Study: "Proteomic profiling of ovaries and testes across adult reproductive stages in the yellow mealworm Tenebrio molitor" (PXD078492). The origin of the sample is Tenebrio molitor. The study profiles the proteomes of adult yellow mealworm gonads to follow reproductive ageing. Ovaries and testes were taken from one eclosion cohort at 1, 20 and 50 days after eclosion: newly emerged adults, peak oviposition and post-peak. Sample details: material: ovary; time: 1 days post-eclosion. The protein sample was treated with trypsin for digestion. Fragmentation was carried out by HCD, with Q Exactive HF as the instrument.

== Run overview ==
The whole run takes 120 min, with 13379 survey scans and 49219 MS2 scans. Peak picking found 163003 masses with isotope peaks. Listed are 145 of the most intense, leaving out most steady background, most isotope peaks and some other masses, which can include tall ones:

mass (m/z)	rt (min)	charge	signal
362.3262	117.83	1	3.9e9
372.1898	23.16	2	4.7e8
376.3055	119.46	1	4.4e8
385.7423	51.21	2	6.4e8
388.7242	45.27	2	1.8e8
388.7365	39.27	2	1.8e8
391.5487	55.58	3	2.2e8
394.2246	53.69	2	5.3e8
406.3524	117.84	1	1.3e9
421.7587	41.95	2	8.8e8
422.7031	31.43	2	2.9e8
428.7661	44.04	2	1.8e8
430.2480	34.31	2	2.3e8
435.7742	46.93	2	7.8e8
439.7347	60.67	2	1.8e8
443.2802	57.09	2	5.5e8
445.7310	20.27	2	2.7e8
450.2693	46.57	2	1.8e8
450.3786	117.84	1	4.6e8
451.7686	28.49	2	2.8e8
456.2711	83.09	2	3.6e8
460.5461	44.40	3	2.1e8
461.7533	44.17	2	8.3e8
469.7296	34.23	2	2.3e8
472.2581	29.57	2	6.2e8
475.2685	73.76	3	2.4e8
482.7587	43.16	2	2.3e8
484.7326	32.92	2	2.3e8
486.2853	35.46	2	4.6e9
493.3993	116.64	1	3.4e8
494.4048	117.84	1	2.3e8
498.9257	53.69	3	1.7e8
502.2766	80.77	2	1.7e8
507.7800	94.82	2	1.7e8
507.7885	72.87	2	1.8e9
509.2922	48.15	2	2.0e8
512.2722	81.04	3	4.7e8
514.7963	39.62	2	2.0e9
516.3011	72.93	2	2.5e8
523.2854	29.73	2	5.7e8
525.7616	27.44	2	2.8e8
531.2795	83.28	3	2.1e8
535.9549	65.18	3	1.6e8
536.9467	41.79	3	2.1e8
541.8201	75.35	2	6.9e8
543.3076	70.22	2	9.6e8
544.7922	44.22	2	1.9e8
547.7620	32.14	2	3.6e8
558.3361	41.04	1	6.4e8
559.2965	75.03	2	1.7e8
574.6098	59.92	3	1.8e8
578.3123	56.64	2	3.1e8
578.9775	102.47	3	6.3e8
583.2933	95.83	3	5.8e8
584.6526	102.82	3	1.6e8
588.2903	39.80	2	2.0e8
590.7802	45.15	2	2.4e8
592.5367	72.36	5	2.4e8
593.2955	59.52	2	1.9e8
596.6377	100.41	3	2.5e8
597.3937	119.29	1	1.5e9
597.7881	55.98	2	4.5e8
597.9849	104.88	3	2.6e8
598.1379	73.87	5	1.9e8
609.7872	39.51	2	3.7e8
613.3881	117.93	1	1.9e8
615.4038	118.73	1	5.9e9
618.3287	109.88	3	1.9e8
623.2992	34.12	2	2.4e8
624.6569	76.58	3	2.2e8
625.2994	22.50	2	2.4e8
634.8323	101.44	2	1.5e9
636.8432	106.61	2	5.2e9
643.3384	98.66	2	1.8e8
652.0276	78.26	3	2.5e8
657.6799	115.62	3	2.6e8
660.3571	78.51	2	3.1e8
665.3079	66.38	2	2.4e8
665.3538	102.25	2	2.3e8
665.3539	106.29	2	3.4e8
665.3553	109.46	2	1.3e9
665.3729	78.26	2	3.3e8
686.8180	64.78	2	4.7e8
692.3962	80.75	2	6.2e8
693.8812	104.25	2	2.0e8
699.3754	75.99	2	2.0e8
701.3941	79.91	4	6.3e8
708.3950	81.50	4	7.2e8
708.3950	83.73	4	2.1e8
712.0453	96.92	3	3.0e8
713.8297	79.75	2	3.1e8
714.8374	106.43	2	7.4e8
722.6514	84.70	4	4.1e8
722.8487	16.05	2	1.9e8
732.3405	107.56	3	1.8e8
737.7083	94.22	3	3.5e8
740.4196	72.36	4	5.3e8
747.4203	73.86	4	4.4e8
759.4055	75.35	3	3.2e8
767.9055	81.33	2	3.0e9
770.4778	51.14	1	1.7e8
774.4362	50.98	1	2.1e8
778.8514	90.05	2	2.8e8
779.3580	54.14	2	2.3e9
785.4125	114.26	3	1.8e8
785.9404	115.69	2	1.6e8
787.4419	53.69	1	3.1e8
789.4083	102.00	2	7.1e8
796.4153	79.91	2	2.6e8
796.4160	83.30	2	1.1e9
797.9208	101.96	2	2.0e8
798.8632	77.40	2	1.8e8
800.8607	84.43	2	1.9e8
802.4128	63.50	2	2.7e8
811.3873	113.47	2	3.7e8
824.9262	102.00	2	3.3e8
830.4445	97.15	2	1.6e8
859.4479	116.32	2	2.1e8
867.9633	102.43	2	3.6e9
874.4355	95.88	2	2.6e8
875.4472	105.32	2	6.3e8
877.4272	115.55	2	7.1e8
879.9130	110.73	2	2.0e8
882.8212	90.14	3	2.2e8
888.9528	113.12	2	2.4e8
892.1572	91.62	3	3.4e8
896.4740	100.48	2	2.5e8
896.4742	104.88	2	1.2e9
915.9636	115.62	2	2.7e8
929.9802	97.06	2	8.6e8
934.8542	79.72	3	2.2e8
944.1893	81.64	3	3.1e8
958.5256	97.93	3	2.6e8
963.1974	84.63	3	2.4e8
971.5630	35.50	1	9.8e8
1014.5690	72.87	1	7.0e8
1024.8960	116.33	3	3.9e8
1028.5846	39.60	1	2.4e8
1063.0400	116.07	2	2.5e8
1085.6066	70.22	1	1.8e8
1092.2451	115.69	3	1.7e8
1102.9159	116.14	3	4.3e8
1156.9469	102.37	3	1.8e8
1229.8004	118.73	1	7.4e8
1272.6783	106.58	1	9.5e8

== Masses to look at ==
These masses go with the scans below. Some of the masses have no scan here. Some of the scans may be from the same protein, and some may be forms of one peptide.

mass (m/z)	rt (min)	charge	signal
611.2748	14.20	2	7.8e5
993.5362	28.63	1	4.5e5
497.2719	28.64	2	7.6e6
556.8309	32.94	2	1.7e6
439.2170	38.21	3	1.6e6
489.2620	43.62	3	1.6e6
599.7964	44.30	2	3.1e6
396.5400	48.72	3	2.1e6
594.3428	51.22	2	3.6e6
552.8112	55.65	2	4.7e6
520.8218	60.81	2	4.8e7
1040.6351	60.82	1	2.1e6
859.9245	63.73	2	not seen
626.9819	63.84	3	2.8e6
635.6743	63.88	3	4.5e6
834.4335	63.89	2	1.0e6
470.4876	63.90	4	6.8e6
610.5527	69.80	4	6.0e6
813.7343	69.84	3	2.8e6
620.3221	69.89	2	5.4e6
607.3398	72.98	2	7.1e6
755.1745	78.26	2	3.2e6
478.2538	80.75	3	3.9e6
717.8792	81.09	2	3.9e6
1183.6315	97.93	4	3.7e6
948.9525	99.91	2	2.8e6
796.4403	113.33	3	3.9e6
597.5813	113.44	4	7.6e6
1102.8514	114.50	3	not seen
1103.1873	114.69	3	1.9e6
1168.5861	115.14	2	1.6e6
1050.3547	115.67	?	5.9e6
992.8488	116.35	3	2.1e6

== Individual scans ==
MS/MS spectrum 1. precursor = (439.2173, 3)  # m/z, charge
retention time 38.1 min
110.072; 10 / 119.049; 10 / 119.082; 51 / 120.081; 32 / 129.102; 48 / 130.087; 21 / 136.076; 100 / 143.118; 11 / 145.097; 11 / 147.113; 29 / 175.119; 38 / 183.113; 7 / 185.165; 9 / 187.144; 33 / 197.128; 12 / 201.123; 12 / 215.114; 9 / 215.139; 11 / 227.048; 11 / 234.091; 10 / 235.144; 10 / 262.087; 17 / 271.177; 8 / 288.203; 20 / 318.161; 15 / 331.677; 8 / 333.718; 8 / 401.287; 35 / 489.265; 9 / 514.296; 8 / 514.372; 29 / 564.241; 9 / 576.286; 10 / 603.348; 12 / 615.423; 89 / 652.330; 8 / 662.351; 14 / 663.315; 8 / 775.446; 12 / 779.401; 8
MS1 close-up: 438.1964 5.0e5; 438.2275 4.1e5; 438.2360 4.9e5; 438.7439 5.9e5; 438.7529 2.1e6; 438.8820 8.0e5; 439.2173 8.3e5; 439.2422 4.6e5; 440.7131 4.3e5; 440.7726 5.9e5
Match: YDREVYDNLK via the M+1 peak
Confidence in the match: 0.90
Other candidates: -
Source protein: Large ribosomal subunit protein uL16 (GEV33_008375, A0A8J6LBK8)
Interpreted peaks: 129.102 is y1-H2O, 130.087 is y1-NH3, 136.076 is immonium Y, 147.113 is y1, 489.265 is y4, 564.241 is b4, 576.286 is y9++, 652.330 is y5, 663.315 is b5

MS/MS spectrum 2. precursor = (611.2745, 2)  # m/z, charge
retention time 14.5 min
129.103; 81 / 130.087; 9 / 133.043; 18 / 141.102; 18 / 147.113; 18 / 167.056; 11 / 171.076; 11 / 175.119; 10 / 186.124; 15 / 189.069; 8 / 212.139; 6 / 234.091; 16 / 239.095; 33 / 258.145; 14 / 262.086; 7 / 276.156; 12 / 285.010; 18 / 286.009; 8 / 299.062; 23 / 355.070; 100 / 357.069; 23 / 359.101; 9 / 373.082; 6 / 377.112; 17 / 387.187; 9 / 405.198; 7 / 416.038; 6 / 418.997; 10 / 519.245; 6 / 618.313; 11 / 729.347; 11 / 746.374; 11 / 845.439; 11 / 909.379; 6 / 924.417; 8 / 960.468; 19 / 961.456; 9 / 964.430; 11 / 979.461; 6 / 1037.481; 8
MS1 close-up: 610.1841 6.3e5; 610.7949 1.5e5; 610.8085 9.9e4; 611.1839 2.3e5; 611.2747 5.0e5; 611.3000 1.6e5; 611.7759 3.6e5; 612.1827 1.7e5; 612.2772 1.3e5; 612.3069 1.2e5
Match: C(+57.02)TDVQNVEEK
Confidence in the match: 0.99
Other candidates: -
Source protein: Uncharacterized protein (GEV33_008038, A0A8J6HI37)
Interpreted peaks: 129.103 is y1-H2O, 130.087 is y1-NH3, 133.043 is a1, 147.113 is y1, 234.091 is a2, 258.145 is y2-H2O, 262.086 is b2, 276.156 is y2, 359.101 is b3-H2O, 377.112 is b3, 387.187 is y3-H2O, 405.198 is y3, 618.313 is y5, 729.347 is y6-NH3, 746.374 is y6, 845.439 is y7, 960.468 is y8

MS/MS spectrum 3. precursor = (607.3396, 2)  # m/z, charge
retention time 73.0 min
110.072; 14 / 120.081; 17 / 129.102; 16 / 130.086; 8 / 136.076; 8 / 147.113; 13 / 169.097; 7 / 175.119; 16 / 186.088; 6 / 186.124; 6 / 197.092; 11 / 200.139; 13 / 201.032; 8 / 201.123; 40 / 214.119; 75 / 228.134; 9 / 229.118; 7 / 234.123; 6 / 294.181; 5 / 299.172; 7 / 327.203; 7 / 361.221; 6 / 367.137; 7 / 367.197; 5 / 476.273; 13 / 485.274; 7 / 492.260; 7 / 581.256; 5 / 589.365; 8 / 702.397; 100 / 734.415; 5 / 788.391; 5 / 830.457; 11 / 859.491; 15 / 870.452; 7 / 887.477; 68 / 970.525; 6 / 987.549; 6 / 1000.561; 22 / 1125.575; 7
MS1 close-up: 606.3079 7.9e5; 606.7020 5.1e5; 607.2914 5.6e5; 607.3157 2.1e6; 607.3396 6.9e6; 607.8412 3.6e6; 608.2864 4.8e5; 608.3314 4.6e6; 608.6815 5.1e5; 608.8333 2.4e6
Match: VNIGQPIMSVR
Confidence in the match: 0.99
Other candidates: -
Source protein: Large ribosomal subunit protein uL16 (GEV33_008375, A0A8J6LBK8)
Interpreted peaks: 175.119 is y1, 186.088 is int GQ, 186.124 is a2, 197.092 is b2-NH3, 200.139 is int NI-CO, 214.119 is b2, 228.134 is int NI, 299.172 is int IGQ, 327.203 is b3, 361.221 is y3, 367.197 is b4-NH3, 492.260 is y4, 702.397 is y6, 830.457 is y7, 870.452 is y8-NH3, 887.477 is y8, 1000.561 is y9

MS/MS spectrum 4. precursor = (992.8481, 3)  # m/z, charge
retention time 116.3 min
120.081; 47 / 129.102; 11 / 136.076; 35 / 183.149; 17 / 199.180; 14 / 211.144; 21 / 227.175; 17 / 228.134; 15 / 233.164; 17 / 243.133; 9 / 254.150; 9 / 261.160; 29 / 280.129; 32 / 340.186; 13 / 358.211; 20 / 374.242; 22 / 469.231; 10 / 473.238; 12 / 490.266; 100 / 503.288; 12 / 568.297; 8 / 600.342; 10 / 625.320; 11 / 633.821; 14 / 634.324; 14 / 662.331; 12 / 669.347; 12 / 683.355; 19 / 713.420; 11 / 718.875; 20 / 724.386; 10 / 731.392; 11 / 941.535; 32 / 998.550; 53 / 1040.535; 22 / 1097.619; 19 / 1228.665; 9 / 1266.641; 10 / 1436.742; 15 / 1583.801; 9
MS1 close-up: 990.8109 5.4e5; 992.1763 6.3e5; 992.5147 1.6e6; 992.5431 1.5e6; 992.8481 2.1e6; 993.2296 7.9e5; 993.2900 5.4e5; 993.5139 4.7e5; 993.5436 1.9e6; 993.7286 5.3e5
Match: ILVGEYDHLPEVAFYMVGPIEEVVQK via the M+2 peak
Confidence in the match: 0.90
Other candidates: -
Source protein: ATP synthase subunit beta (GEV33_008295, A0A8J6HHL0)
Interpreted peaks: 120.081 is immonium F, 129.102 is y1-H2O, 136.076 is immonium Y, 183.149 is int LP-CO, 199.180 is a2, 211.144 is int LP, 227.175 is b2, 228.134 is int VQ, 243.133 is int IE, 254.150 is int VGP, 340.186 is int LPE, 374.242 is y3, 469.231 is int PIEE, 568.297 is int PIEEV, 633.821 is b11++, 634.324 is b11++ isotope, 683.355 is b12++, 718.875 is b13++, 731.392 is y6, 941.535 is y8, 998.550 is y9, 1040.535 is b9, 1097.619 is y10, 1228.665 is y11, 1266.641 is b11, 1436.742 is b13, 1583.801 is b14

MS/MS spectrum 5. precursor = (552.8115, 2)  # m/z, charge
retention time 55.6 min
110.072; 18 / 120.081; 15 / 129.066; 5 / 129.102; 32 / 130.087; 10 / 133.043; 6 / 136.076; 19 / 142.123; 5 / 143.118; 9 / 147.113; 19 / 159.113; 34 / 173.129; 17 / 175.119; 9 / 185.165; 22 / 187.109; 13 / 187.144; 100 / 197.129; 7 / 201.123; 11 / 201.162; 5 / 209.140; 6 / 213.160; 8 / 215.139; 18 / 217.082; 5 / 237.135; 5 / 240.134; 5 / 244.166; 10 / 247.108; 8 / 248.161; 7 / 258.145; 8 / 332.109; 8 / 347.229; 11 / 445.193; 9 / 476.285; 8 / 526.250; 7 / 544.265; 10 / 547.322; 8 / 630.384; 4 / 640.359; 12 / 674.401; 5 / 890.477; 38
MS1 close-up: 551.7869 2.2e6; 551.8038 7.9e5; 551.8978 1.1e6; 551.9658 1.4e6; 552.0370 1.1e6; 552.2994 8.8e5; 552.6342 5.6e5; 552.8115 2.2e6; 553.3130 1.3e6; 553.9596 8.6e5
Match: TISEDLVVTK
Confidence in the match: 0.99
Other candidates: -
Source protein: NEDD8-activating enzyme E1 catalytic subunit (GEV33_011887, A0A8J6L7P1)
Interpreted peaks: 129.102 is y1-H2O, 130.087 is y1-NH3, 147.113 is y1, 187.144 is a2, 197.129 is b2-H2O, 215.139 is b2, 248.161 is y2, 332.109 is int SED, 347.229 is y3, 445.193 is int ISED, 890.477 is y8

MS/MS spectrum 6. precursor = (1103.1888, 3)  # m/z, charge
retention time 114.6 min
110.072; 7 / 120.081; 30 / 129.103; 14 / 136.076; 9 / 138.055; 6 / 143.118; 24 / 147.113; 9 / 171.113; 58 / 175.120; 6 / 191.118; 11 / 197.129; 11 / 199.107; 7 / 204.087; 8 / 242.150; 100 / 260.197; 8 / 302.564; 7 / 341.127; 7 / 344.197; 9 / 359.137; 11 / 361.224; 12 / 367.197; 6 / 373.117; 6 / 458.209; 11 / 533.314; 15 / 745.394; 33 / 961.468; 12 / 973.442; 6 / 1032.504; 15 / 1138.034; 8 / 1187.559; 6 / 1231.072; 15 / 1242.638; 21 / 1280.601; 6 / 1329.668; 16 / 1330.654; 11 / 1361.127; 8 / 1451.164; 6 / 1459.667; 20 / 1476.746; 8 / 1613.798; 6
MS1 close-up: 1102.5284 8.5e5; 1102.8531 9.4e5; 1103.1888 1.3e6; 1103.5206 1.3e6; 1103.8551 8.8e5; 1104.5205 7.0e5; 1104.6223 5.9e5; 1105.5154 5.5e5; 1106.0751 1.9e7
Match: GIAFPTC(+57.02)VSVNNC(+57.02)IC(+57.02)HFSPIASEPDC(+57.02)ILK via the M+1 peak
Confidence in the match: 0.99
Other candidates: -
Source protein: NEDD8-activating enzyme E1 catalytic subunit (GEV33_011887, A0A8J6L7P1)
Interpreted peaks: 110.072 is immonium H, 120.081 is immonium F, 129.103 is y1-H2O, 143.118 is a2, 147.113 is y1, 171.113 is b2, 199.107 is int PT, 242.150 is b3, 260.197 is y2, 341.127 is int PTC(+57.02)-H2O, 359.137 is int PTC(+57.02), 373.117 is int PDC(+57.02), 458.209 is int PTC(+57.02)V, 533.314 is y4, 745.394 is y6, 961.468 is y8, 1032.504 is b10, 1138.034 is b20++, 1187.559 is y20++, 1231.072 is y21++, 1242.638 is y11, 1280.601 is y22++, 1329.668 is y12, 1451.164 is y25-NH3++, 1459.667 is y25++, 1476.746 is y13, 1613.798 is y14

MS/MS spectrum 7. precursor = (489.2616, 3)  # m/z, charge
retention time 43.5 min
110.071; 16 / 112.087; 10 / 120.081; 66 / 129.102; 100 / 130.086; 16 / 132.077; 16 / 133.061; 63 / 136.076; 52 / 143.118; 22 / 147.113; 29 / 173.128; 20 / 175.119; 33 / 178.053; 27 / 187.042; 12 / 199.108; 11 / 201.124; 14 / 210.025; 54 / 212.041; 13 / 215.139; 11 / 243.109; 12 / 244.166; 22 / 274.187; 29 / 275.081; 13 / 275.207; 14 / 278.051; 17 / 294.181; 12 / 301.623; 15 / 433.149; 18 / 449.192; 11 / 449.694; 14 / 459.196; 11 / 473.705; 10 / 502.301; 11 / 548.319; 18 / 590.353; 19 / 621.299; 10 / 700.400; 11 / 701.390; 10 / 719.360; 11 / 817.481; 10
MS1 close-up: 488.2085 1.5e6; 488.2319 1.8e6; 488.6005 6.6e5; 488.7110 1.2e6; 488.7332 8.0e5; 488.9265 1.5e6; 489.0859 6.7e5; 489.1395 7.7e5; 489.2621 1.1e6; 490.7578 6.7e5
Match: NQELYVQSLDKK via the M+1 peak
Confidence in the match: 0.90
Other candidates: -
Source protein: Uncharacterized protein (GEV33_008038, A0A8J6HI37)
Interpreted peaks: 129.102 is y1-H2O, 130.086 is y1-NH3, 136.076 is immonium Y, 147.113 is y1, 243.109 is b2, 275.207 is y2, 590.353 is y5, 700.400 is y6-H2O, 817.481 is y7

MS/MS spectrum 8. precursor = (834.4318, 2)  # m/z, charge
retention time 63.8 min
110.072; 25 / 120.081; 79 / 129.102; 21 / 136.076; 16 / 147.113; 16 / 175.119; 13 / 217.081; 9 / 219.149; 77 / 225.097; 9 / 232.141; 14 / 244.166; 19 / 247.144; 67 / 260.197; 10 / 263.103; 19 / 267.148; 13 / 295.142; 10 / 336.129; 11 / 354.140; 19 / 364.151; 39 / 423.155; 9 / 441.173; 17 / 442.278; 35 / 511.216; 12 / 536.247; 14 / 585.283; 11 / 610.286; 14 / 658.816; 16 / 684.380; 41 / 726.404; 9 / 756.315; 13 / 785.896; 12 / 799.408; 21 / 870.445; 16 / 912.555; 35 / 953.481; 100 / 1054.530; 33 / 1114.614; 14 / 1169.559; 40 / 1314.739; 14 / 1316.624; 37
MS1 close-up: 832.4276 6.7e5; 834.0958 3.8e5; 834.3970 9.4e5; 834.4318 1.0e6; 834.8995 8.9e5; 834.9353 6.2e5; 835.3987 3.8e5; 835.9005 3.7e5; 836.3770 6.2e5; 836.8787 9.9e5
Match: SEHSISDPQVQSILK
Confidence in the match: 0.99
Other candidates: -
Source protein: NEDD8-activating enzyme E1 catalytic subunit (GEV33_011887, A0A8J6L7P1)
Interpreted peaks: 110.072 is immonium H, 129.102 is y1-H2O, 147.113 is y1, 217.081 is b2, 260.197 is y2, 336.129 is b3-H2O, 354.140 is b3, 423.155 is b4-H2O, 441.173 is b4, 536.247 is b5-H2O, 726.404 is y13++, 756.315 is b7, 912.555 is y8, 1114.614 is y10, 1314.739 is y12

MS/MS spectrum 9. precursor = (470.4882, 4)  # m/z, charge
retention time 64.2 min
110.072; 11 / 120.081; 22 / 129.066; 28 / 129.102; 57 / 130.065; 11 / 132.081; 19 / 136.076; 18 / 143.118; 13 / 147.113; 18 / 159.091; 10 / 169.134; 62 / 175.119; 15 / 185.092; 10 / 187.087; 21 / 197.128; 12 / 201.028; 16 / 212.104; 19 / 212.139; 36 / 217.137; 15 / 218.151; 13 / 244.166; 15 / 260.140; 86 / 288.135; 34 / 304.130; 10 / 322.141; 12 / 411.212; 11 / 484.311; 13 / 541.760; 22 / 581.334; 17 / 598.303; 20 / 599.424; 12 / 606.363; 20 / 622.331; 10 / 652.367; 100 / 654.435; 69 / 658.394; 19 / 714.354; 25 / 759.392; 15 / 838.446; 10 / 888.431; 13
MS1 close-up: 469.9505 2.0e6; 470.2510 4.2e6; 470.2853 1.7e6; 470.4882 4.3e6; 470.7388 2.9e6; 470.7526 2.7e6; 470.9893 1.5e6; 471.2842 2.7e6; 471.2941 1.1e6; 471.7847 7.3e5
Match: IMDPNIIGHEHYNVAR
Confidence in the match: 0.90
Other candidates: -
Source protein: ATP synthase subunit beta (GEV33_008295, A0A8J6HHL0)
Interpreted peaks: 110.072 is immonium H, 136.076 is immonium Y, 175.119 is y1, 217.137 is a2, 541.760 is y9++, 598.303 is y10++, 622.331 is y5, 759.392 is y6, 888.431 is y7

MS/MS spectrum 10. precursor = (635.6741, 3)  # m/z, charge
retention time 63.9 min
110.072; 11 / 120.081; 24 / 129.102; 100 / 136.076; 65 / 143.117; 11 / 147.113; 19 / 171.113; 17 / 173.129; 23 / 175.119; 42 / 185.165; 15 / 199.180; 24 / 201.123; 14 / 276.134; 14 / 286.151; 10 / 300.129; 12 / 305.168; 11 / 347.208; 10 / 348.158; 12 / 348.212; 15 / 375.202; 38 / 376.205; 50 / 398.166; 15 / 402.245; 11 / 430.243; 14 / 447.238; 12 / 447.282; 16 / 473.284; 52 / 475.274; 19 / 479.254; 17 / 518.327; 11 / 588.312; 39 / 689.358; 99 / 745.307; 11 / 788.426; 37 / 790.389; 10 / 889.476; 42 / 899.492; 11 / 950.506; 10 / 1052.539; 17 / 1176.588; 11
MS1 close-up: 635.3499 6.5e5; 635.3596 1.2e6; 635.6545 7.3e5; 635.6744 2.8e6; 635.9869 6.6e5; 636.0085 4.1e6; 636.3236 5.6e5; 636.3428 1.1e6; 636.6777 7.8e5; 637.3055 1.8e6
Match: LLKPGNETYTVTDAVQR
Confidence in the match: 0.99
Other candidates: -
Source protein: NEDD8-activating enzyme E1 catalytic subunit (GEV33_011887, A0A8J6L7P1)
Interpreted peaks: 136.076 is immonium Y, 143.117 is int AV-CO, 171.113 is int AV, 173.129 is int TV-CO, 175.119 is y1, 199.180 is a2, 201.123 is int TV, 286.151 is y2-NH3, 398.166 is int PGNE, 402.245 is y3, 473.284 is y4, 588.312 is y5, 689.358 is y6, 788.426 is y7, 889.476 is y8, 1052.539 is y9

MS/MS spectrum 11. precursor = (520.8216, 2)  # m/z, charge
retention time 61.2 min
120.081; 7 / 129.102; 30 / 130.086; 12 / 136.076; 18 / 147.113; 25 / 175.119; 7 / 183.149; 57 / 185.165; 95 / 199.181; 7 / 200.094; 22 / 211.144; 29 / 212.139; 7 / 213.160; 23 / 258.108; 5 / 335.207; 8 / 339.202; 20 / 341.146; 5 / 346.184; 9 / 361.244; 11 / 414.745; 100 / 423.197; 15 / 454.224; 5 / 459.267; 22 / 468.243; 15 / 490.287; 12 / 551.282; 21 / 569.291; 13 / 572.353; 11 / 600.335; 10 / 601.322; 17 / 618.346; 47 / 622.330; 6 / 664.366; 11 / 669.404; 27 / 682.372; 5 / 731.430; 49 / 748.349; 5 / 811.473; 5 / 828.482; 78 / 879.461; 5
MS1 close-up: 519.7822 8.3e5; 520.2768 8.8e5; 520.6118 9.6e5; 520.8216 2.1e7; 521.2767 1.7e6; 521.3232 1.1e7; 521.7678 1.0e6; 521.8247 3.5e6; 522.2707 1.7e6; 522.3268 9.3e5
Match: LVPLQETIK
Confidence in the match: 0.99
Other candidates: -
Source protein: ATP synthase subunit beta (GEV33_008295, A0A8J6HHL0)
Interpreted peaks: 129.102 is y1-H2O, 130.086 is y1-NH3, 147.113 is y1, 183.149 is int PL-CO, 185.165 is a2, 211.144 is int PL, 213.160 is b2, 258.108 is int QE, 339.202 is int PLQ, 361.244 is y3, 414.745 is y7++, 468.243 is int PLQE, 490.287 is y4, 569.291 is int PLQET, 600.335 is y5-H2O, 601.322 is y5-NH3, 618.346 is y5, 682.372 is int PLQETI, 731.430 is y6, 828.482 is y7

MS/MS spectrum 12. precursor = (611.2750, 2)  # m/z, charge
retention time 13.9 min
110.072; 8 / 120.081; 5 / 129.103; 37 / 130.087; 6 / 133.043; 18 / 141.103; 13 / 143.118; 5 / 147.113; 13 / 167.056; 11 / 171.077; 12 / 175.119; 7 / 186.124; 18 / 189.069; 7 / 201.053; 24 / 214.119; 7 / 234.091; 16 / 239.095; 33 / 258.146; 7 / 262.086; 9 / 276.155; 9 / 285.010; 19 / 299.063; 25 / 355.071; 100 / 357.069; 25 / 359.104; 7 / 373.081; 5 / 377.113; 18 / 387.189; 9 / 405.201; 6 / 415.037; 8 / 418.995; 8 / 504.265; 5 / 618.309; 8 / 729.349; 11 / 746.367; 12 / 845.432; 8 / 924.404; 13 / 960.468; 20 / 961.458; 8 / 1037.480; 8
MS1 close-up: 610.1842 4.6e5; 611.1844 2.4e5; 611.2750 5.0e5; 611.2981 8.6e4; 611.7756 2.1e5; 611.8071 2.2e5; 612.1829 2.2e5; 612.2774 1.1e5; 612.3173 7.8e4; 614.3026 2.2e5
Same precursor as scan 2. Recurring here: scan 2's b3, y1, y2, y3, y5, y6, y7 and y8.
Match: C(+57.02)TDVQNVEEK
Confidence in the match: 0.99
Other candidates: -
Source protein: Uncharacterized protein (GEV33_008038, A0A8J6HI37)
Interpreted peaks: 129.103 is y1-H2O, 130.087 is y1-NH3, 133.043 is a1, 147.113 is y1, 234.091 is a2, 258.146 is y2-H2O, 262.086 is b2, 276.155 is y2, 359.104 is b3-H2O, 377.113 is b3, 387.189 is y3-H2O, 405.201 is y3, 504.265 is y4, 618.309 is y5, 746.367 is y6, 845.432 is y7, 960.468 is y8

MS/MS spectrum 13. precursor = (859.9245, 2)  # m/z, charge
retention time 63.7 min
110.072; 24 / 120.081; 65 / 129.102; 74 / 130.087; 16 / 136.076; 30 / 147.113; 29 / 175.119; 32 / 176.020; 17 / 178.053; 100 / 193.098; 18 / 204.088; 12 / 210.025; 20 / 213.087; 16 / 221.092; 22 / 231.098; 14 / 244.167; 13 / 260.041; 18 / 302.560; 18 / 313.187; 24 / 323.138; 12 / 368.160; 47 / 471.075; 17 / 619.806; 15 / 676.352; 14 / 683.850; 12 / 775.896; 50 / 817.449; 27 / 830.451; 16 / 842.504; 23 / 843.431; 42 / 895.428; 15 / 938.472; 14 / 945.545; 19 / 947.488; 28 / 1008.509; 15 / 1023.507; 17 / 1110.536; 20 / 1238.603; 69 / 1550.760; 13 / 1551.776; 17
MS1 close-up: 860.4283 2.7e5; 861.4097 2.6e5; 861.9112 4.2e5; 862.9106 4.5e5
Match: GYFLGASSDKLTC(+57.02)TAK
Confidence in the match: 0.90
Other candidates: -
Source protein: Fascin-like domain-containing protein (GEV33_012986, A0A8J6H832)
Interpreted peaks: 120.081 is immonium F, 129.102 is y1-H2O, 130.087 is y1-NH3, 136.076 is immonium Y, 147.113 is y1, 193.098 is a2, 221.092 is b2, 368.160 is b3, 619.806 is y12++, 676.352 is y13++, 1023.507 is y9, 1110.536 is y10, 1238.603 is y12

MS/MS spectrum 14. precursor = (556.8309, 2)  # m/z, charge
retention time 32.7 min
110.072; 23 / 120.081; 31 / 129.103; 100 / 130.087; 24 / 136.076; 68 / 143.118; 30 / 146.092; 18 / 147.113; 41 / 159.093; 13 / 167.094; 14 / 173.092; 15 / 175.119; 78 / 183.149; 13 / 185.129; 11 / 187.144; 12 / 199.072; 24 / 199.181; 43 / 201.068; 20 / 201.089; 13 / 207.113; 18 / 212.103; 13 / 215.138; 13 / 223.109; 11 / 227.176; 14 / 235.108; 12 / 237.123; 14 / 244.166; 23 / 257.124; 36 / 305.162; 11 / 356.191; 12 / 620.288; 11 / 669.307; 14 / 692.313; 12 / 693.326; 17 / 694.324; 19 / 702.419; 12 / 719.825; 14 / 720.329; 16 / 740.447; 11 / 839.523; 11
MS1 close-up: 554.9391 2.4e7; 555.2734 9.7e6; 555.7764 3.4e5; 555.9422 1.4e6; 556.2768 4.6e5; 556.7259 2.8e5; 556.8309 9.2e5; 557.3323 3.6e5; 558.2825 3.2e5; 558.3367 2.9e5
Match: (+57.02)-AQVIEALRR
Confidence in the match: 0.35
Other candidates: -
Source protein: Large ribosomal subunit protein uL16 (GEV33_008375, A0A8J6LBK8), if the peptide is right
Interpreted peaks: 175.119 is y1, 257.124 is b2, 356.191 is b3, 740.447 is y6-NH3, 839.523 is y7-NH3

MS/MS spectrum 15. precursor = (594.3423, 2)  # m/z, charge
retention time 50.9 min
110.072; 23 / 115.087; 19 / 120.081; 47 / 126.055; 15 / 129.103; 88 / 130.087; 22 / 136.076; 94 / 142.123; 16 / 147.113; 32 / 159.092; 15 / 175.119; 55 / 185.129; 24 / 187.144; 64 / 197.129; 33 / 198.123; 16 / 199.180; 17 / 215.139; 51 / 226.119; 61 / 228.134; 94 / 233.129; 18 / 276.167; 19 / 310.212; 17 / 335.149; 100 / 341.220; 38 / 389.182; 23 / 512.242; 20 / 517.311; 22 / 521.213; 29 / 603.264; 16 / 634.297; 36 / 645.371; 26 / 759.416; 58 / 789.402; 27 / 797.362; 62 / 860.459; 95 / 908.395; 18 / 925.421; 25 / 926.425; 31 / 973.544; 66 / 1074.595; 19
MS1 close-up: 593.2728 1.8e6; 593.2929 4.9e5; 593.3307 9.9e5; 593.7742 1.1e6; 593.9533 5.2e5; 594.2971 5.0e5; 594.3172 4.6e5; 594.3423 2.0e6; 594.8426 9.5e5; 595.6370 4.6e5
Match: LTLTNQQLTR
Confidence in the match: 0.99
Other candidates: -
Source protein: Uncharacterized protein (GEV33_008038, A0A8J6HI37)
Interpreted peaks: 175.119 is y1, 187.144 is a2, 197.129 is b2-H2O, 215.139 is b2, 276.167 is y2, 310.212 is b3-H2O, 517.311 is y4, 645.371 is y5, 759.416 is y6, 860.459 is y7, 973.544 is y8, 1074.595 is y9
Another precursor seems to contribute: YPQYLADC(+57.02)R/2 at m/z 593.27, with 335.149 is y2, 389.182 is b3, 521.213 is y4, 634.297 is y5, 797.362 is y6, 925.421 is y7

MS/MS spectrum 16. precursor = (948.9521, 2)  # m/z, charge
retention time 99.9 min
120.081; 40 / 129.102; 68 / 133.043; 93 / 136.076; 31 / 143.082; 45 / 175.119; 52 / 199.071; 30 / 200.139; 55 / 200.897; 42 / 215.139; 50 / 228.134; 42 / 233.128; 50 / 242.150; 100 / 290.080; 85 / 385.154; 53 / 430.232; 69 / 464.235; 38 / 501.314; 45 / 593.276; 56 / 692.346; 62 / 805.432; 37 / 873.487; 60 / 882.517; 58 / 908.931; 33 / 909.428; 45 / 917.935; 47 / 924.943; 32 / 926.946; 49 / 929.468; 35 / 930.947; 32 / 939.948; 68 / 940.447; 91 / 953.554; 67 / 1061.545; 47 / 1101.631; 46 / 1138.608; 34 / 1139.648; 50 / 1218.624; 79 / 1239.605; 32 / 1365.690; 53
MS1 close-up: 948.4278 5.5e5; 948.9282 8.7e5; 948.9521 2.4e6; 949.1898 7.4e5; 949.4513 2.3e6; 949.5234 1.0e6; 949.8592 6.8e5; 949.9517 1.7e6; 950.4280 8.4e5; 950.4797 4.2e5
Match: EIC(+57.02)EFGDQLIVEETSK
Confidence in the match: 0.90
Other candidates: -
Source protein: NEDD8-activating enzyme E1 catalytic subunit (GEV33_011887, A0A8J6L7P1)
Interpreted peaks: 120.081 is immonium F, 129.102 is y1-H2O, 133.043 is immonium C(cam), 215.139 is a2, 385.154 is b3-H2O, 464.235 is y4, 593.276 is y5, 692.346 is y6, 805.432 is y7, 939.948 is precursor-H2O++, 940.447 is precursor-H2O++ isotope, 1218.624 is y11, 1365.690 is y12

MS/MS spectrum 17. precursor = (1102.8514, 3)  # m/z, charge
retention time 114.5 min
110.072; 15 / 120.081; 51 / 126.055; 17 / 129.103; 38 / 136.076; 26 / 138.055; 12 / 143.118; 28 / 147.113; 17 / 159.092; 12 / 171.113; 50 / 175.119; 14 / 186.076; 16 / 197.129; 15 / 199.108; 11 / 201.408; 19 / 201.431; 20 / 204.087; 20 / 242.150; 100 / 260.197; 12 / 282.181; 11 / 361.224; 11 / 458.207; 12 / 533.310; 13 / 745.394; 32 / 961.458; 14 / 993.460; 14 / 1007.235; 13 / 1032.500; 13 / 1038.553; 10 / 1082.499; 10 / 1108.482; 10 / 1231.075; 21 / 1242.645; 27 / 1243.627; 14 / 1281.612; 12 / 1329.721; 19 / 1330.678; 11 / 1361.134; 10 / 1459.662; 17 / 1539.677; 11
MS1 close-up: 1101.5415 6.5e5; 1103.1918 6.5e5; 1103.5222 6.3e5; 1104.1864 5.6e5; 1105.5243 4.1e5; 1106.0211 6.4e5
Match: GIAFPTC(+57.02)VSVNNC(+57.02)IC(+57.02)HFSPIASEPDC(+57.02)ILK
Confidence in the match: 0.90
Other candidates: -
Source protein: NEDD8-activating enzyme E1 catalytic subunit (GEV33_011887, A0A8J6L7P1)
Interpreted peaks: 110.072 is immonium H, 120.081 is immonium F, 129.103 is y1-H2O, 143.118 is a2, 147.113 is y1, 171.113 is b2, 199.108 is int PT, 242.150 is b3, 260.197 is y2, 282.181 is int PIA, 458.207 is int PTC(+57.02)V, 533.310 is y4, 745.394 is y6, 961.458 is y8, 1032.500 is b10, 1231.075 is y21++, 1242.645 is y11, 1459.662 is y25++

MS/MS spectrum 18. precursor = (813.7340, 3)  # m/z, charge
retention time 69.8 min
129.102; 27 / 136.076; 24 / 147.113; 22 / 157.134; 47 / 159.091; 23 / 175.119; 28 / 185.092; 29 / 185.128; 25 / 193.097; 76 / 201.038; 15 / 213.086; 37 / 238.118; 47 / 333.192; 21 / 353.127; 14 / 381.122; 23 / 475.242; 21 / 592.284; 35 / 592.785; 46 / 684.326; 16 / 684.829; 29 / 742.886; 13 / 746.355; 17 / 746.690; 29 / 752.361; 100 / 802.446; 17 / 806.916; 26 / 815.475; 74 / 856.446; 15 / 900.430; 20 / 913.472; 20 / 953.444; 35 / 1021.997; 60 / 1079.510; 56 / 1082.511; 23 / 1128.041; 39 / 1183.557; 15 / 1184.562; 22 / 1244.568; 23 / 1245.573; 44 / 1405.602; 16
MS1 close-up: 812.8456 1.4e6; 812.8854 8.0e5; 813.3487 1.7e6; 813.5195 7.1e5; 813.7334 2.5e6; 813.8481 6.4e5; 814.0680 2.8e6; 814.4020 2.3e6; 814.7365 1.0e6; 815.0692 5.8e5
Match: LAPDGC(+57.02)NVQYRPEHGPLTTWK
Confidence in the match: 0.99
Other candidates: -
Source protein: Large ribosomal subunit protein uL16 (GEV33_008375, A0A8J6LBK8)
Interpreted peaks: 129.102 is y1-H2O, 136.076 is immonium Y, 147.113 is y1, 157.134 is a2, 159.091 is immonium W, 185.128 is b2, 333.192 is y2, 742.886 is y12++, 752.361 is y19+++, 802.446 is y7, 806.916 is y13++, 856.446 is y14++, 913.472 is y15++, 1021.997 is y17++, 1079.510 is y18++, 1128.041 is y19++

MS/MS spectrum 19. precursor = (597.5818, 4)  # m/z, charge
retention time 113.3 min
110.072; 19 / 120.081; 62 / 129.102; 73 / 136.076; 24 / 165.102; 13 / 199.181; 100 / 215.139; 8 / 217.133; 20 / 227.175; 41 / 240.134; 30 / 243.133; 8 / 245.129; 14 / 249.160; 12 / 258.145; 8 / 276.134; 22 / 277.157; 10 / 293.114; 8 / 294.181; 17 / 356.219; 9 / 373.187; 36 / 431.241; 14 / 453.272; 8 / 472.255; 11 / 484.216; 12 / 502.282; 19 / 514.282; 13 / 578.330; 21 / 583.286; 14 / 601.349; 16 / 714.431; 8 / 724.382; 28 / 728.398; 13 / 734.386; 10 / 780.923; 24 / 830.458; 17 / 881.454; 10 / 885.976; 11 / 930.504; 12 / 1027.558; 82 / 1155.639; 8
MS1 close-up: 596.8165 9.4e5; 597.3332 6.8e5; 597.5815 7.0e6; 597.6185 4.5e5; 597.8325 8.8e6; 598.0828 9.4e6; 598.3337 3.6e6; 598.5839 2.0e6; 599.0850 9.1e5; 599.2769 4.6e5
Match: LIEPFQVLYEKPSELVAHFK
Confidence in the match: 0.99
Other candidates: -
Source protein: NEDD8-activating enzyme E1 catalytic subunit (GEV33_011887, A0A8J6L7P1)
Interpreted peaks: 110.072 is immonium H, 120.081 is immonium F, 129.102 is y1-H2O, 136.076 is immonium Y, 199.181 is a2, 215.139 is int IE-CO, 217.133 is int PF-CO, 227.175 is b2, 240.134 is int EK-H2O, 243.133 is int IE, 245.129 is int PF, 258.145 is int EK, 276.134 is int FQ, 277.157 is y2-NH3, 293.114 is int YE, 294.181 is y2, 356.219 is b3, 373.187 is int PFQ, 431.241 is y3, 453.272 is b4, 472.255 is int PFQV, 502.282 is y4, 514.282 is y9++, 578.330 is y10++, 601.349 is y5, 714.431 is y6, 724.382 is y12++, 728.398 is b6, 780.923 is y13++, 830.458 is y14++, 885.976 is y15-NH3++, 930.504 is y8, 1027.558 is y9

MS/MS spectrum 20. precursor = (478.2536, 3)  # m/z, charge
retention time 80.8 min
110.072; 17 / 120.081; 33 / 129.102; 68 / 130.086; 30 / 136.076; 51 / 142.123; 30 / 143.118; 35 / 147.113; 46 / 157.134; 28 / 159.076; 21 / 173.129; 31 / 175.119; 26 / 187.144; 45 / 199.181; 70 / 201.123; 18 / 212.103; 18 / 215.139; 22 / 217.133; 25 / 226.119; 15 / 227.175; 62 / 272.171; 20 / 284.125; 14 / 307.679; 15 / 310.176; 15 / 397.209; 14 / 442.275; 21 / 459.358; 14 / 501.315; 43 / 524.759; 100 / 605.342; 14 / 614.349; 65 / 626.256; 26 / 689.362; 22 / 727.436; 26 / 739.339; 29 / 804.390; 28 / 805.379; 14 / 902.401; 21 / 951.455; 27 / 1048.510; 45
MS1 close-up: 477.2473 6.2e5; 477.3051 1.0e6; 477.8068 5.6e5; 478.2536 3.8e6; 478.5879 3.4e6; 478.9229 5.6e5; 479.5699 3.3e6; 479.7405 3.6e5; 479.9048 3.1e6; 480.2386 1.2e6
Match: ITGLPFDHELYK
Confidence in the match: 0.99
Other candidates: -
Source protein: NEDD8-activating enzyme E1 catalytic subunit (GEV33_011887, A0A8J6L7P1)
Interpreted peaks: 110.072 is immonium H, 120.081 is immonium F, 129.102 is y1-H2O, 130.086 is y1-NH3, 136.076 is immonium Y, 147.113 is y1, 187.144 is a2, 215.139 is b2, 310.176 is y2, 524.759 is y8++, 626.256 is int PFDHE, 689.362 is y5, 739.339 is int PFDHEL, 804.390 is y6, 951.455 is y7, 1048.510 is y8

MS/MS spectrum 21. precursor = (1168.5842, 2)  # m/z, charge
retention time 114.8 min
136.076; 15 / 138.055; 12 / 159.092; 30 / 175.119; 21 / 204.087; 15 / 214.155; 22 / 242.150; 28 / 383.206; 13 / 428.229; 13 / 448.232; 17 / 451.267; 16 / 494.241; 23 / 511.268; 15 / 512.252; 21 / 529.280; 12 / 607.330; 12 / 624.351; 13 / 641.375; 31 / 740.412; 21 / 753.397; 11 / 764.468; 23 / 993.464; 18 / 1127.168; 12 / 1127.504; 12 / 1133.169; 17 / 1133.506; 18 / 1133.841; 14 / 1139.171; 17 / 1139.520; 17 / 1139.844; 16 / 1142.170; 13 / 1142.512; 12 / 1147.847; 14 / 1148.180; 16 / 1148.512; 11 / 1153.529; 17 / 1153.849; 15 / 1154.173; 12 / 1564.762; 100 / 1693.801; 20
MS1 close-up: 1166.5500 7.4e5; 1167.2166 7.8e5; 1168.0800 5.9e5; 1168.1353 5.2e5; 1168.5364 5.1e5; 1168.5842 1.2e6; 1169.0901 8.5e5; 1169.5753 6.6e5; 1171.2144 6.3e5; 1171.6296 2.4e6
Match: QIWTLEPENSNSGDSLIYLR via the M+1 peak
Confidence in the match: 0.90
Other candidates: -
Source protein: Fascin-like domain-containing protein (GEV33_012986, A0A8J6H832)
Interpreted peaks: 136.076 is immonium Y, 159.092 is immonium W, 175.119 is y1, 214.155 is a2, 242.150 is b2, 428.229 is b3, 451.267 is y3, 511.268 is b4-H2O, 512.252 is b4-NH3, 529.280 is b4, 624.351 is b5-H2O, 753.397 is b6-H2O, 764.468 is y6, 1564.762 is y14, 1693.801 is y15

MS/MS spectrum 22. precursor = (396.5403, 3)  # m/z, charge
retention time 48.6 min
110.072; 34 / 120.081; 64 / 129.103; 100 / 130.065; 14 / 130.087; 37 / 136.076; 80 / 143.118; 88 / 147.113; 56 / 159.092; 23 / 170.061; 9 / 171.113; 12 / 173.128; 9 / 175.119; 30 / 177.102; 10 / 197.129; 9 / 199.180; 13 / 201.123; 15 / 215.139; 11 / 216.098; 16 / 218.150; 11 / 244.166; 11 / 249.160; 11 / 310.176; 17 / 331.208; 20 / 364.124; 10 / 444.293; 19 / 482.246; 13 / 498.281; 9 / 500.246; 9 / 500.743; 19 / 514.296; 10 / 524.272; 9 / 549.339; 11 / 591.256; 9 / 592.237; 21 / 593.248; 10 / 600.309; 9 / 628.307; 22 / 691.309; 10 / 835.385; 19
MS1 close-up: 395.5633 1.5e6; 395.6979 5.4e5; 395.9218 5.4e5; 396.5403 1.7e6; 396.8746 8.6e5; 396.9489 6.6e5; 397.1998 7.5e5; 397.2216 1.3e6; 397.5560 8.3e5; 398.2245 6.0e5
Match: GLQDHIDVYK
Confidence in the match: 0.75
Other candidates: -
Source protein: Uncharacterized protein (GEV33_008038, A0A8J6HI37), if the peptide is right
Interpreted peaks: 110.072 is immonium H, 129.103 is y1-H2O, 130.087 is y1-NH3, 136.076 is immonium Y, 143.118 is a2, 147.113 is y1, 171.113 is b2, 310.176 is y2, 500.246 is y8-H2O++, 500.743 is y8-NH3++, 524.272 is y4

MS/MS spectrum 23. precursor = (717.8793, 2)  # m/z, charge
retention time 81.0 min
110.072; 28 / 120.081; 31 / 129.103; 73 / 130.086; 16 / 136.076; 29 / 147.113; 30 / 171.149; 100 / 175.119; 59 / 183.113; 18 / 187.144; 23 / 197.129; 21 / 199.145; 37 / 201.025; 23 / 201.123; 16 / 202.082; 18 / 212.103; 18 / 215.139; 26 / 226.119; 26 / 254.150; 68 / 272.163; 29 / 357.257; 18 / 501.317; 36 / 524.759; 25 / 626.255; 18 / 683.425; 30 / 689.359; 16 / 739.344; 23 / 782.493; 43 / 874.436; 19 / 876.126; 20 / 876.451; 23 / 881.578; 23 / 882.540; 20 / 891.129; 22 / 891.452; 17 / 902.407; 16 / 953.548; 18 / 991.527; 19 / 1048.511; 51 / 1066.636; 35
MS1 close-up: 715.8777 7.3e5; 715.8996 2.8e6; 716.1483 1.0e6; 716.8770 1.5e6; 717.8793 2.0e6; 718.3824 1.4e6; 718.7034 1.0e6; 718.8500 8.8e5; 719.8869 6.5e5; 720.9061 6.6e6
Match: ITGLPFDHELYK via the M+2 peak
Confidence in the match: 0.80
Other candidates: -
Source protein: NEDD8-activating enzyme E1 catalytic subunit (GEV33_011887, A0A8J6L7P1), if the peptide is right
Interpreted peaks: 110.072 is immonium H, 120.081 is immonium F, 129.103 is y1-H2O, 130.086 is y1-NH3, 136.076 is immonium Y, 147.113 is y1, 187.144 is a2, 197.129 is b2-H2O, 215.139 is b2, 254.150 is b3-H2O, 272.163 is b3, 524.759 is y8++, 626.255 is int PFDHE, 689.359 is y5, 739.344 is int PFDHEL, 1048.511 is y8

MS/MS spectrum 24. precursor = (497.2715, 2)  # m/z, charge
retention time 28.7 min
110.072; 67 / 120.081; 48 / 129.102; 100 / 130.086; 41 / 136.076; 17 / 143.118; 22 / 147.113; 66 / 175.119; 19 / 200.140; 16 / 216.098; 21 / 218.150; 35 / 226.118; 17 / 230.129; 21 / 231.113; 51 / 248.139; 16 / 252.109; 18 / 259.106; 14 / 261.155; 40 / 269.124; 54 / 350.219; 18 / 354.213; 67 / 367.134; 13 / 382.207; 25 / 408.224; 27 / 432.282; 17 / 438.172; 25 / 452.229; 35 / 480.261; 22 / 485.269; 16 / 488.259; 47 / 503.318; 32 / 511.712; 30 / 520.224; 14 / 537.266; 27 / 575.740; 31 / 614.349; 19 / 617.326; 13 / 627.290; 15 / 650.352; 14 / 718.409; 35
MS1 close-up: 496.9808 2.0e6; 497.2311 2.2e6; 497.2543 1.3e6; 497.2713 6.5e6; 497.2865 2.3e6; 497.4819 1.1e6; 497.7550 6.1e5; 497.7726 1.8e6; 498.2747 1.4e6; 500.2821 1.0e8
Match: QFSQATLAK
Confidence in the match: 0.90
Other candidates: -
Source protein: Uncharacterized protein (GEV33_008038, A0A8J6HI37)
Interpreted peaks: 120.081 is immonium F, 129.102 is y1-H2O, 130.086 is y1-NH3, 147.113 is y1, 200.140 is y2-H2O, 218.150 is y2, 248.139 is a2, 259.106 is b2-NH3, 432.282 is y4, 503.318 is y5, 614.349 is y6-NH3, 718.409 is y7
Another precursor seems to contribute: QGGTIEFGGK/2 at m/z 497.25, with 261.155 is y3, 408.224 is y4, 537.266 is y5, 650.352 is y6

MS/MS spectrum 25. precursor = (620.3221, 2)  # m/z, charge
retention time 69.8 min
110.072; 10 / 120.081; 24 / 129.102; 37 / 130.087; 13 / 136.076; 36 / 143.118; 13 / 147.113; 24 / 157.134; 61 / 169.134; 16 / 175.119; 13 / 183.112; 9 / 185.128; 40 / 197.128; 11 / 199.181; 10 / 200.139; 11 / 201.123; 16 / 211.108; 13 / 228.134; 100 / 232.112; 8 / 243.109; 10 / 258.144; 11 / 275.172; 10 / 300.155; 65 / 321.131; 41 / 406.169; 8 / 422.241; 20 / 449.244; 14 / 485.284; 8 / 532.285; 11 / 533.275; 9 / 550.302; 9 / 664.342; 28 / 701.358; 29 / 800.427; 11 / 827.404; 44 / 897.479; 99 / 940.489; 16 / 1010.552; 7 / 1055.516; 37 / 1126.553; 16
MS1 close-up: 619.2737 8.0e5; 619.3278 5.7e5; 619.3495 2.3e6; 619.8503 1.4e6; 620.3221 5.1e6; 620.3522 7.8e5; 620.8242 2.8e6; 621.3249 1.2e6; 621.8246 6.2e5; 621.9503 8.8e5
Match: LADLYNQFQK
Confidence in the match: 0.99
Other candidates: -
Source protein: Uncharacterized protein (GEV33_008038, A0A8J6HI37)
Interpreted peaks: 120.081 is immonium F, 129.102 is y1-H2O, 130.087 is y1-NH3, 136.076 is immonium Y, 147.113 is y1, 157.134 is a2, 185.128 is b2, 243.109 is int NQ, 258.144 is y2-NH3, 275.172 is y2, 300.155 is b3, 406.169 is int YNQ, 422.241 is y3, 532.285 is y4-H2O, 533.275 is y4-NH3, 550.302 is y4, 664.342 is y5, 827.404 is y6, 940.489 is y7, 1055.516 is y8, 1126.553 is y9
Another precursor seems to contribute: LNIPVSEVNPR/2 at m/z 619.35, with 175.119 is y1, 228.134 is b2, 485.284 is y4, 701.358 is y6, 800.427 is y7, 897.479 is y8

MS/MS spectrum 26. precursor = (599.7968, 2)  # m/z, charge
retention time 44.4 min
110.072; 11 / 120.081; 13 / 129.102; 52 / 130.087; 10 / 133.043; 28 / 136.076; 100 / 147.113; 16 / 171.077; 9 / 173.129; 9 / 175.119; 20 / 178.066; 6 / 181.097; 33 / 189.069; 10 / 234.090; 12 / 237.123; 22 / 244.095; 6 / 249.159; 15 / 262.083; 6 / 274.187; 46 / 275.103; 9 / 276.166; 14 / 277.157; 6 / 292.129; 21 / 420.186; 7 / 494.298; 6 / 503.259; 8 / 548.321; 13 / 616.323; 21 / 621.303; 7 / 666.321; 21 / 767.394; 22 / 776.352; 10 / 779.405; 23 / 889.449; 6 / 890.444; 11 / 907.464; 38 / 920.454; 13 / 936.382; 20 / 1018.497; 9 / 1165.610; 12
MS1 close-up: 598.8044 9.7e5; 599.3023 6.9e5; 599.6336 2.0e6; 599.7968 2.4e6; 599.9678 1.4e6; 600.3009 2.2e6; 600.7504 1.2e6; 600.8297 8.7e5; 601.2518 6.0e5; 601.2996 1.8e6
Match: YQQLYNDVR
Confidence in the match: 0.99
Other candidates: -
Source protein: Uncharacterized protein (GEV33_008038, A0A8J6HI37)
Interpreted peaks: 136.076 is immonium Y, 175.119 is y1, 249.159 is int LY-CO, 274.187 is y2, 275.103 is b2-NH3, 277.157 is int LY, 292.129 is b2, 420.186 is b3, 503.259 is y4, 666.321 is y5, 779.405 is y6, 889.449 is y7-H2O, 890.444 is y7-NH3, 907.464 is y7, 1018.497 is y8-NH3

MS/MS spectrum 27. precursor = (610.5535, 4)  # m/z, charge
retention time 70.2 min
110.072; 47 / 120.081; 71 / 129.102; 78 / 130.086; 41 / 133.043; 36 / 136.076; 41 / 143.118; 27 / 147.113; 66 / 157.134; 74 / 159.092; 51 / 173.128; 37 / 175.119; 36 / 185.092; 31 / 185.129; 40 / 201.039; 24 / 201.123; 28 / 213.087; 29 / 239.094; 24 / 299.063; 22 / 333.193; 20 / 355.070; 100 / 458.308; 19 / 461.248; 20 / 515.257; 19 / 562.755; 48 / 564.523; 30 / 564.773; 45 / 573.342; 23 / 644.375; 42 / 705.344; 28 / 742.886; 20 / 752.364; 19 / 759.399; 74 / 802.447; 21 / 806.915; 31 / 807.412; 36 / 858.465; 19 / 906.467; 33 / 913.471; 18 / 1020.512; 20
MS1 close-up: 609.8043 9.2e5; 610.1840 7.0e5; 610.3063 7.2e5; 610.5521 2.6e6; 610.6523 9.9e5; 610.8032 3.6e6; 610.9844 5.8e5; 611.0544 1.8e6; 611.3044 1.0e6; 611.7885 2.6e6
Same neutral mass as scan 18, in a different charge state and at about the same time. Recurring here: that scan's b2, y1, y2, y7, y12++, y13++, y15++ and y19+++.
Match: LAPDGC(+57.02)NVQYRPEHGPLTTWK
Confidence in the match: 0.90
Other candidates: -
Source protein: Large ribosomal subunit protein uL16 (GEV33_008375, A0A8J6LBK8)
Interpreted peaks: 110.072 is immonium H, 129.102 is y1-H2O, 130.086 is y1-NH3, 133.043 is immonium C(cam), 136.076 is immonium Y, 147.113 is y1, 157.134 is a2, 159.092 is immonium W, 185.129 is b2, 333.193 is y2, 461.248 is y8-H2O++, 564.523 is y19++++, 564.773 is y19++++ isotope, 742.886 is y12++, 752.364 is y19+++, 802.447 is y7, 806.915 is y13++, 807.412 is y13++ isotope, 913.471 is y15++

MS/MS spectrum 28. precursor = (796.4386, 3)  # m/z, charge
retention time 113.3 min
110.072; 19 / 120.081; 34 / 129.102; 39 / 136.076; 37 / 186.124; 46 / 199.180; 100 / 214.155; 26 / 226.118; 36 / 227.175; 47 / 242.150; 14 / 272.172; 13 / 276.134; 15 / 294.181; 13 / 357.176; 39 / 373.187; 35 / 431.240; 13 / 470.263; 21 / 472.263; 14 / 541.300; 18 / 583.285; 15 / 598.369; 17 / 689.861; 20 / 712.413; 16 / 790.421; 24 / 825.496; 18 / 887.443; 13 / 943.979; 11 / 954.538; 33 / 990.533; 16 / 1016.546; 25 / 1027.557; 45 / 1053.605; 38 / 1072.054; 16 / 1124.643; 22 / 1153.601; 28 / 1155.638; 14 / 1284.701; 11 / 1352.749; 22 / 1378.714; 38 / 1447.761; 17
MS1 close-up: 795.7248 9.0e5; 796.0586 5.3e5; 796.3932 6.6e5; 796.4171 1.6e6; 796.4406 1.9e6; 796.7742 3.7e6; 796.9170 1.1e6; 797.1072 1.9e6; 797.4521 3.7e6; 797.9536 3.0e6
Same neutral mass as scan 19, at another charge and at about the same time. The peaks in common include that scan's b2, y2, y3 and y9.
Match: LIEPFQVLYEKPSELVAHFK
Confidence in the match: 0.90
Other candidates: -
Source protein: NEDD8-activating enzyme E1 catalytic subunit (GEV33_011887, A0A8J6L7P1)
Interpreted peaks: 110.072 is immonium H, 120.081 is immonium F, 129.102 is y1-H2O, 136.076 is immonium Y, 199.180 is a2, 227.175 is b2, 294.181 is y2, 373.187 is int PFQ, 431.240 is y3, 1016.546 is y17++, 1027.557 is y9, 1072.054 is y18-H2O++, 1284.701 is y11, 1447.761 is y12

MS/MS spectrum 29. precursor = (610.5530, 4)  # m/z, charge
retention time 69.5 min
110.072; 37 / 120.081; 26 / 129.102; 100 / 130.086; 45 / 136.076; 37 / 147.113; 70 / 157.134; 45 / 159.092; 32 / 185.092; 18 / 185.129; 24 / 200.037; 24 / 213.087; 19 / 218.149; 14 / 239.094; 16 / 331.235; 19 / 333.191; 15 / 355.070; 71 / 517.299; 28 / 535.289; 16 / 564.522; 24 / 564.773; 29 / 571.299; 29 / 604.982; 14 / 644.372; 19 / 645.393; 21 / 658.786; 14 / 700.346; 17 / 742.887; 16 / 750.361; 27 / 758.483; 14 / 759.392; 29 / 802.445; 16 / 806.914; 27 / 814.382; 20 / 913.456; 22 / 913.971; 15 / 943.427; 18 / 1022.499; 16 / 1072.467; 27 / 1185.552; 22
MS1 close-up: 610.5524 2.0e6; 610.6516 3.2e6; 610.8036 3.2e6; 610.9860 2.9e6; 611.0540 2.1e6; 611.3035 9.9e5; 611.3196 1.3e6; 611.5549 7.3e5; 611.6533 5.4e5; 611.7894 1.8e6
Same precursor as scan 27. Recurring here: scan 27's b2, y1, y2, y7, y12++, y13++ and y19++++.
Match: LAPDGC(+57.02)NVQYRPEHGPLTTWK
Confidence in the match: 0.90
Other candidates: -
Source protein: Large ribosomal subunit protein uL16 (GEV33_008375, A0A8J6LBK8)
Interpreted peaks: 110.072 is immonium H, 129.102 is y1-H2O, 130.086 is y1-NH3, 136.076 is immonium Y, 147.113 is y1, 157.134 is a2, 159.092 is immonium W, 185.129 is b2, 333.191 is y2, 535.289 is y4, 564.522 is y19++++, 564.773 is y19++++ isotope, 571.299 is y14+++, 742.887 is y12++, 802.445 is y7, 806.914 is y13++
Another precursor seems to contribute: RLWDENEELKADLAK/3 at m/z 610.65, with 218.149 is y2, 331.235 is y3, 517.299 is y5, 645.393 is y6, 700.346 is b5, 814.382 is b6, 943.427 is b7, 1072.467 is b8, 1185.552 is b9

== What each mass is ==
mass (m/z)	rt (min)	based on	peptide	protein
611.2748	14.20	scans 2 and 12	C(+57.02)TDVQNVEEK	Uncharacterized protein (A0A8J6HI37)
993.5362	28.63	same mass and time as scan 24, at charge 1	QFSQATLAK	Uncharacterized protein (A0A8J6HI37)
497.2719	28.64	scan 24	QFSQATLAK	Uncharacterized protein (A0A8J6HI37)
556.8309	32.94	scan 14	(+57.02)-AQVIEALRR (only a guess)	Large ribosomal subunit protein uL16 (A0A8J6LBK8), if the peptide is right
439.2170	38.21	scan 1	YDREVYDNLK via the M+1 peak	Large ribosomal subunit protein uL16 (A0A8J6LBK8)
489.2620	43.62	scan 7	NQELYVQSLDKK via the M+1 peak	Uncharacterized protein (A0A8J6HI37)
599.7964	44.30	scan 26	YQQLYNDVR	Uncharacterized protein (A0A8J6HI37)
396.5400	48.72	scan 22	GLQDHIDVYK (uncertain)	Uncharacterized protein (A0A8J6HI37), if the peptide is right
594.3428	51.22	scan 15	LTLTNQQLTR	Uncharacterized protein (A0A8J6HI37)
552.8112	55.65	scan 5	TISEDLVVTK	NEDD8-activating enzyme E1 catalytic subunit (A0A8J6L7P1)
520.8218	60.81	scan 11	LVPLQETIK	ATP synthase subunit beta (A0A8J6HHL0)
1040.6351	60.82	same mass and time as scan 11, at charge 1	LVPLQETIK	ATP synthase subunit beta (A0A8J6HHL0)
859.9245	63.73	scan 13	GYFLGASSDKLTC(+57.02)TAK	Fascin-like domain-containing protein (A0A8J6H832)
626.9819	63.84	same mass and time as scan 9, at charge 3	IMDPNIIGHEHYNVAR	ATP synthase subunit beta (A0A8J6HHL0)
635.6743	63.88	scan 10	LLKPGNETYTVTDAVQR	NEDD8-activating enzyme E1 catalytic subunit (A0A8J6L7P1)
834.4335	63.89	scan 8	SEHSISDPQVQSILK	NEDD8-activating enzyme E1 catalytic subunit (A0A8J6L7P1)
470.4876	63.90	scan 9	IMDPNIIGHEHYNVAR	ATP synthase subunit beta (A0A8J6HHL0)
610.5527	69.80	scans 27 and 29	LAPDGC(+57.02)NVQYRPEHGPLTTWK	Large ribosomal subunit protein uL16 (A0A8J6LBK8)
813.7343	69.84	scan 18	LAPDGC(+57.02)NVQYRPEHGPLTTWK	Large ribosomal subunit protein uL16 (A0A8J6LBK8)
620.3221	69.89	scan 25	LADLYNQFQK	Uncharacterized protein (A0A8J6HI37)
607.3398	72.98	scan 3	VNIGQPIMSVR	Large ribosomal subunit protein uL16 (A0A8J6LBK8)
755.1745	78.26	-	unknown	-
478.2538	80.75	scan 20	ITGLPFDHELYK	NEDD8-activating enzyme E1 catalytic subunit (A0A8J6L7P1)
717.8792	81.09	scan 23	ITGLPFDHELYK via the M+2 peak (uncertain)	NEDD8-activating enzyme E1 catalytic subunit (A0A8J6L7P1), if the peptide is right
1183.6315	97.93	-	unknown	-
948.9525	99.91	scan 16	EIC(+57.02)EFGDQLIVEETSK	NEDD8-activating enzyme E1 catalytic subunit (A0A8J6L7P1)
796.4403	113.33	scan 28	LIEPFQVLYEKPSELVAHFK	NEDD8-activating enzyme E1 catalytic subunit (A0A8J6L7P1)
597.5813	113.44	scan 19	LIEPFQVLYEKPSELVAHFK	NEDD8-activating enzyme E1 catalytic subunit (A0A8J6L7P1)
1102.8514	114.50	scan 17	GIAFPTC(+57.02)VSVNNC(+57.02)IC(+57.02)HFSPIASEPDC(+57.02)ILK	NEDD8-activating enzyme E1 catalytic subunit (A0A8J6L7P1)
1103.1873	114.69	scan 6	GIAFPTC(+57.02)VSVNNC(+57.02)IC(+57.02)HFSPIASEPDC(+57.02)ILK via the M+1 peak	NEDD8-activating enzyme E1 catalytic subunit (A0A8J6L7P1)
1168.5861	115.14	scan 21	QIWTLEPENSNSGDSLIYLR via the M+1 peak	Fascin-like domain-containing protein (A0A8J6H832)
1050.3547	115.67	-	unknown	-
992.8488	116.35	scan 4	ILVGEYDHLPEVAFYMVGPIEEVVQK via the M+2 peak	ATP synthase subunit beta (A0A8J6HHL0)

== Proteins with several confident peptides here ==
- Scans 1, 3, 18, 27 and 29: 3 peptides of Large ribosomal subunit protein uL16 (GEV33_008375, A0A8J6LBK8). These scans cover residues 911-921, 958-967 and 972-992 of its 1001 residues. Scan 14 may belong here too.
- Scans 2, 7, 12, 15, 24, 25 and 26: 6 peptides of Uncharacterized protein (GEV33_008038, A0A8J6HI37). These scans cover residues 55-63, 65-74, 168-177, 194-202, 311-322 and 424-433 of its 546 residues. Scan 22 may belong here too.
- Scans 4, 9 and 11: 3 peptides of ATP synthase subunit beta (GEV33_008295, A0A8J6HHL0). These scans cover residues 191-206, 265-273 and 278-303 of its 312 residues.
- Scans 5, 6, 8, 10, 16, 17, 19, 20 and 28: 7 peptides of NEDD8-activating enzyme E1 catalytic subunit (GEV33_011887, A0A8J6L7P1). These scans cover residues 462-471, 498-513, 524-552, 607-623, 751-770 and 783-809 of its 838 residues. Scan 23 may belong here too.
- Scans 13 and 21: 2 peptides of Fascin-like domain-containing protein (GEV33_012986, A0A8J6H832). These scans cover residues 322-341 and 389-404 of its 844 residues.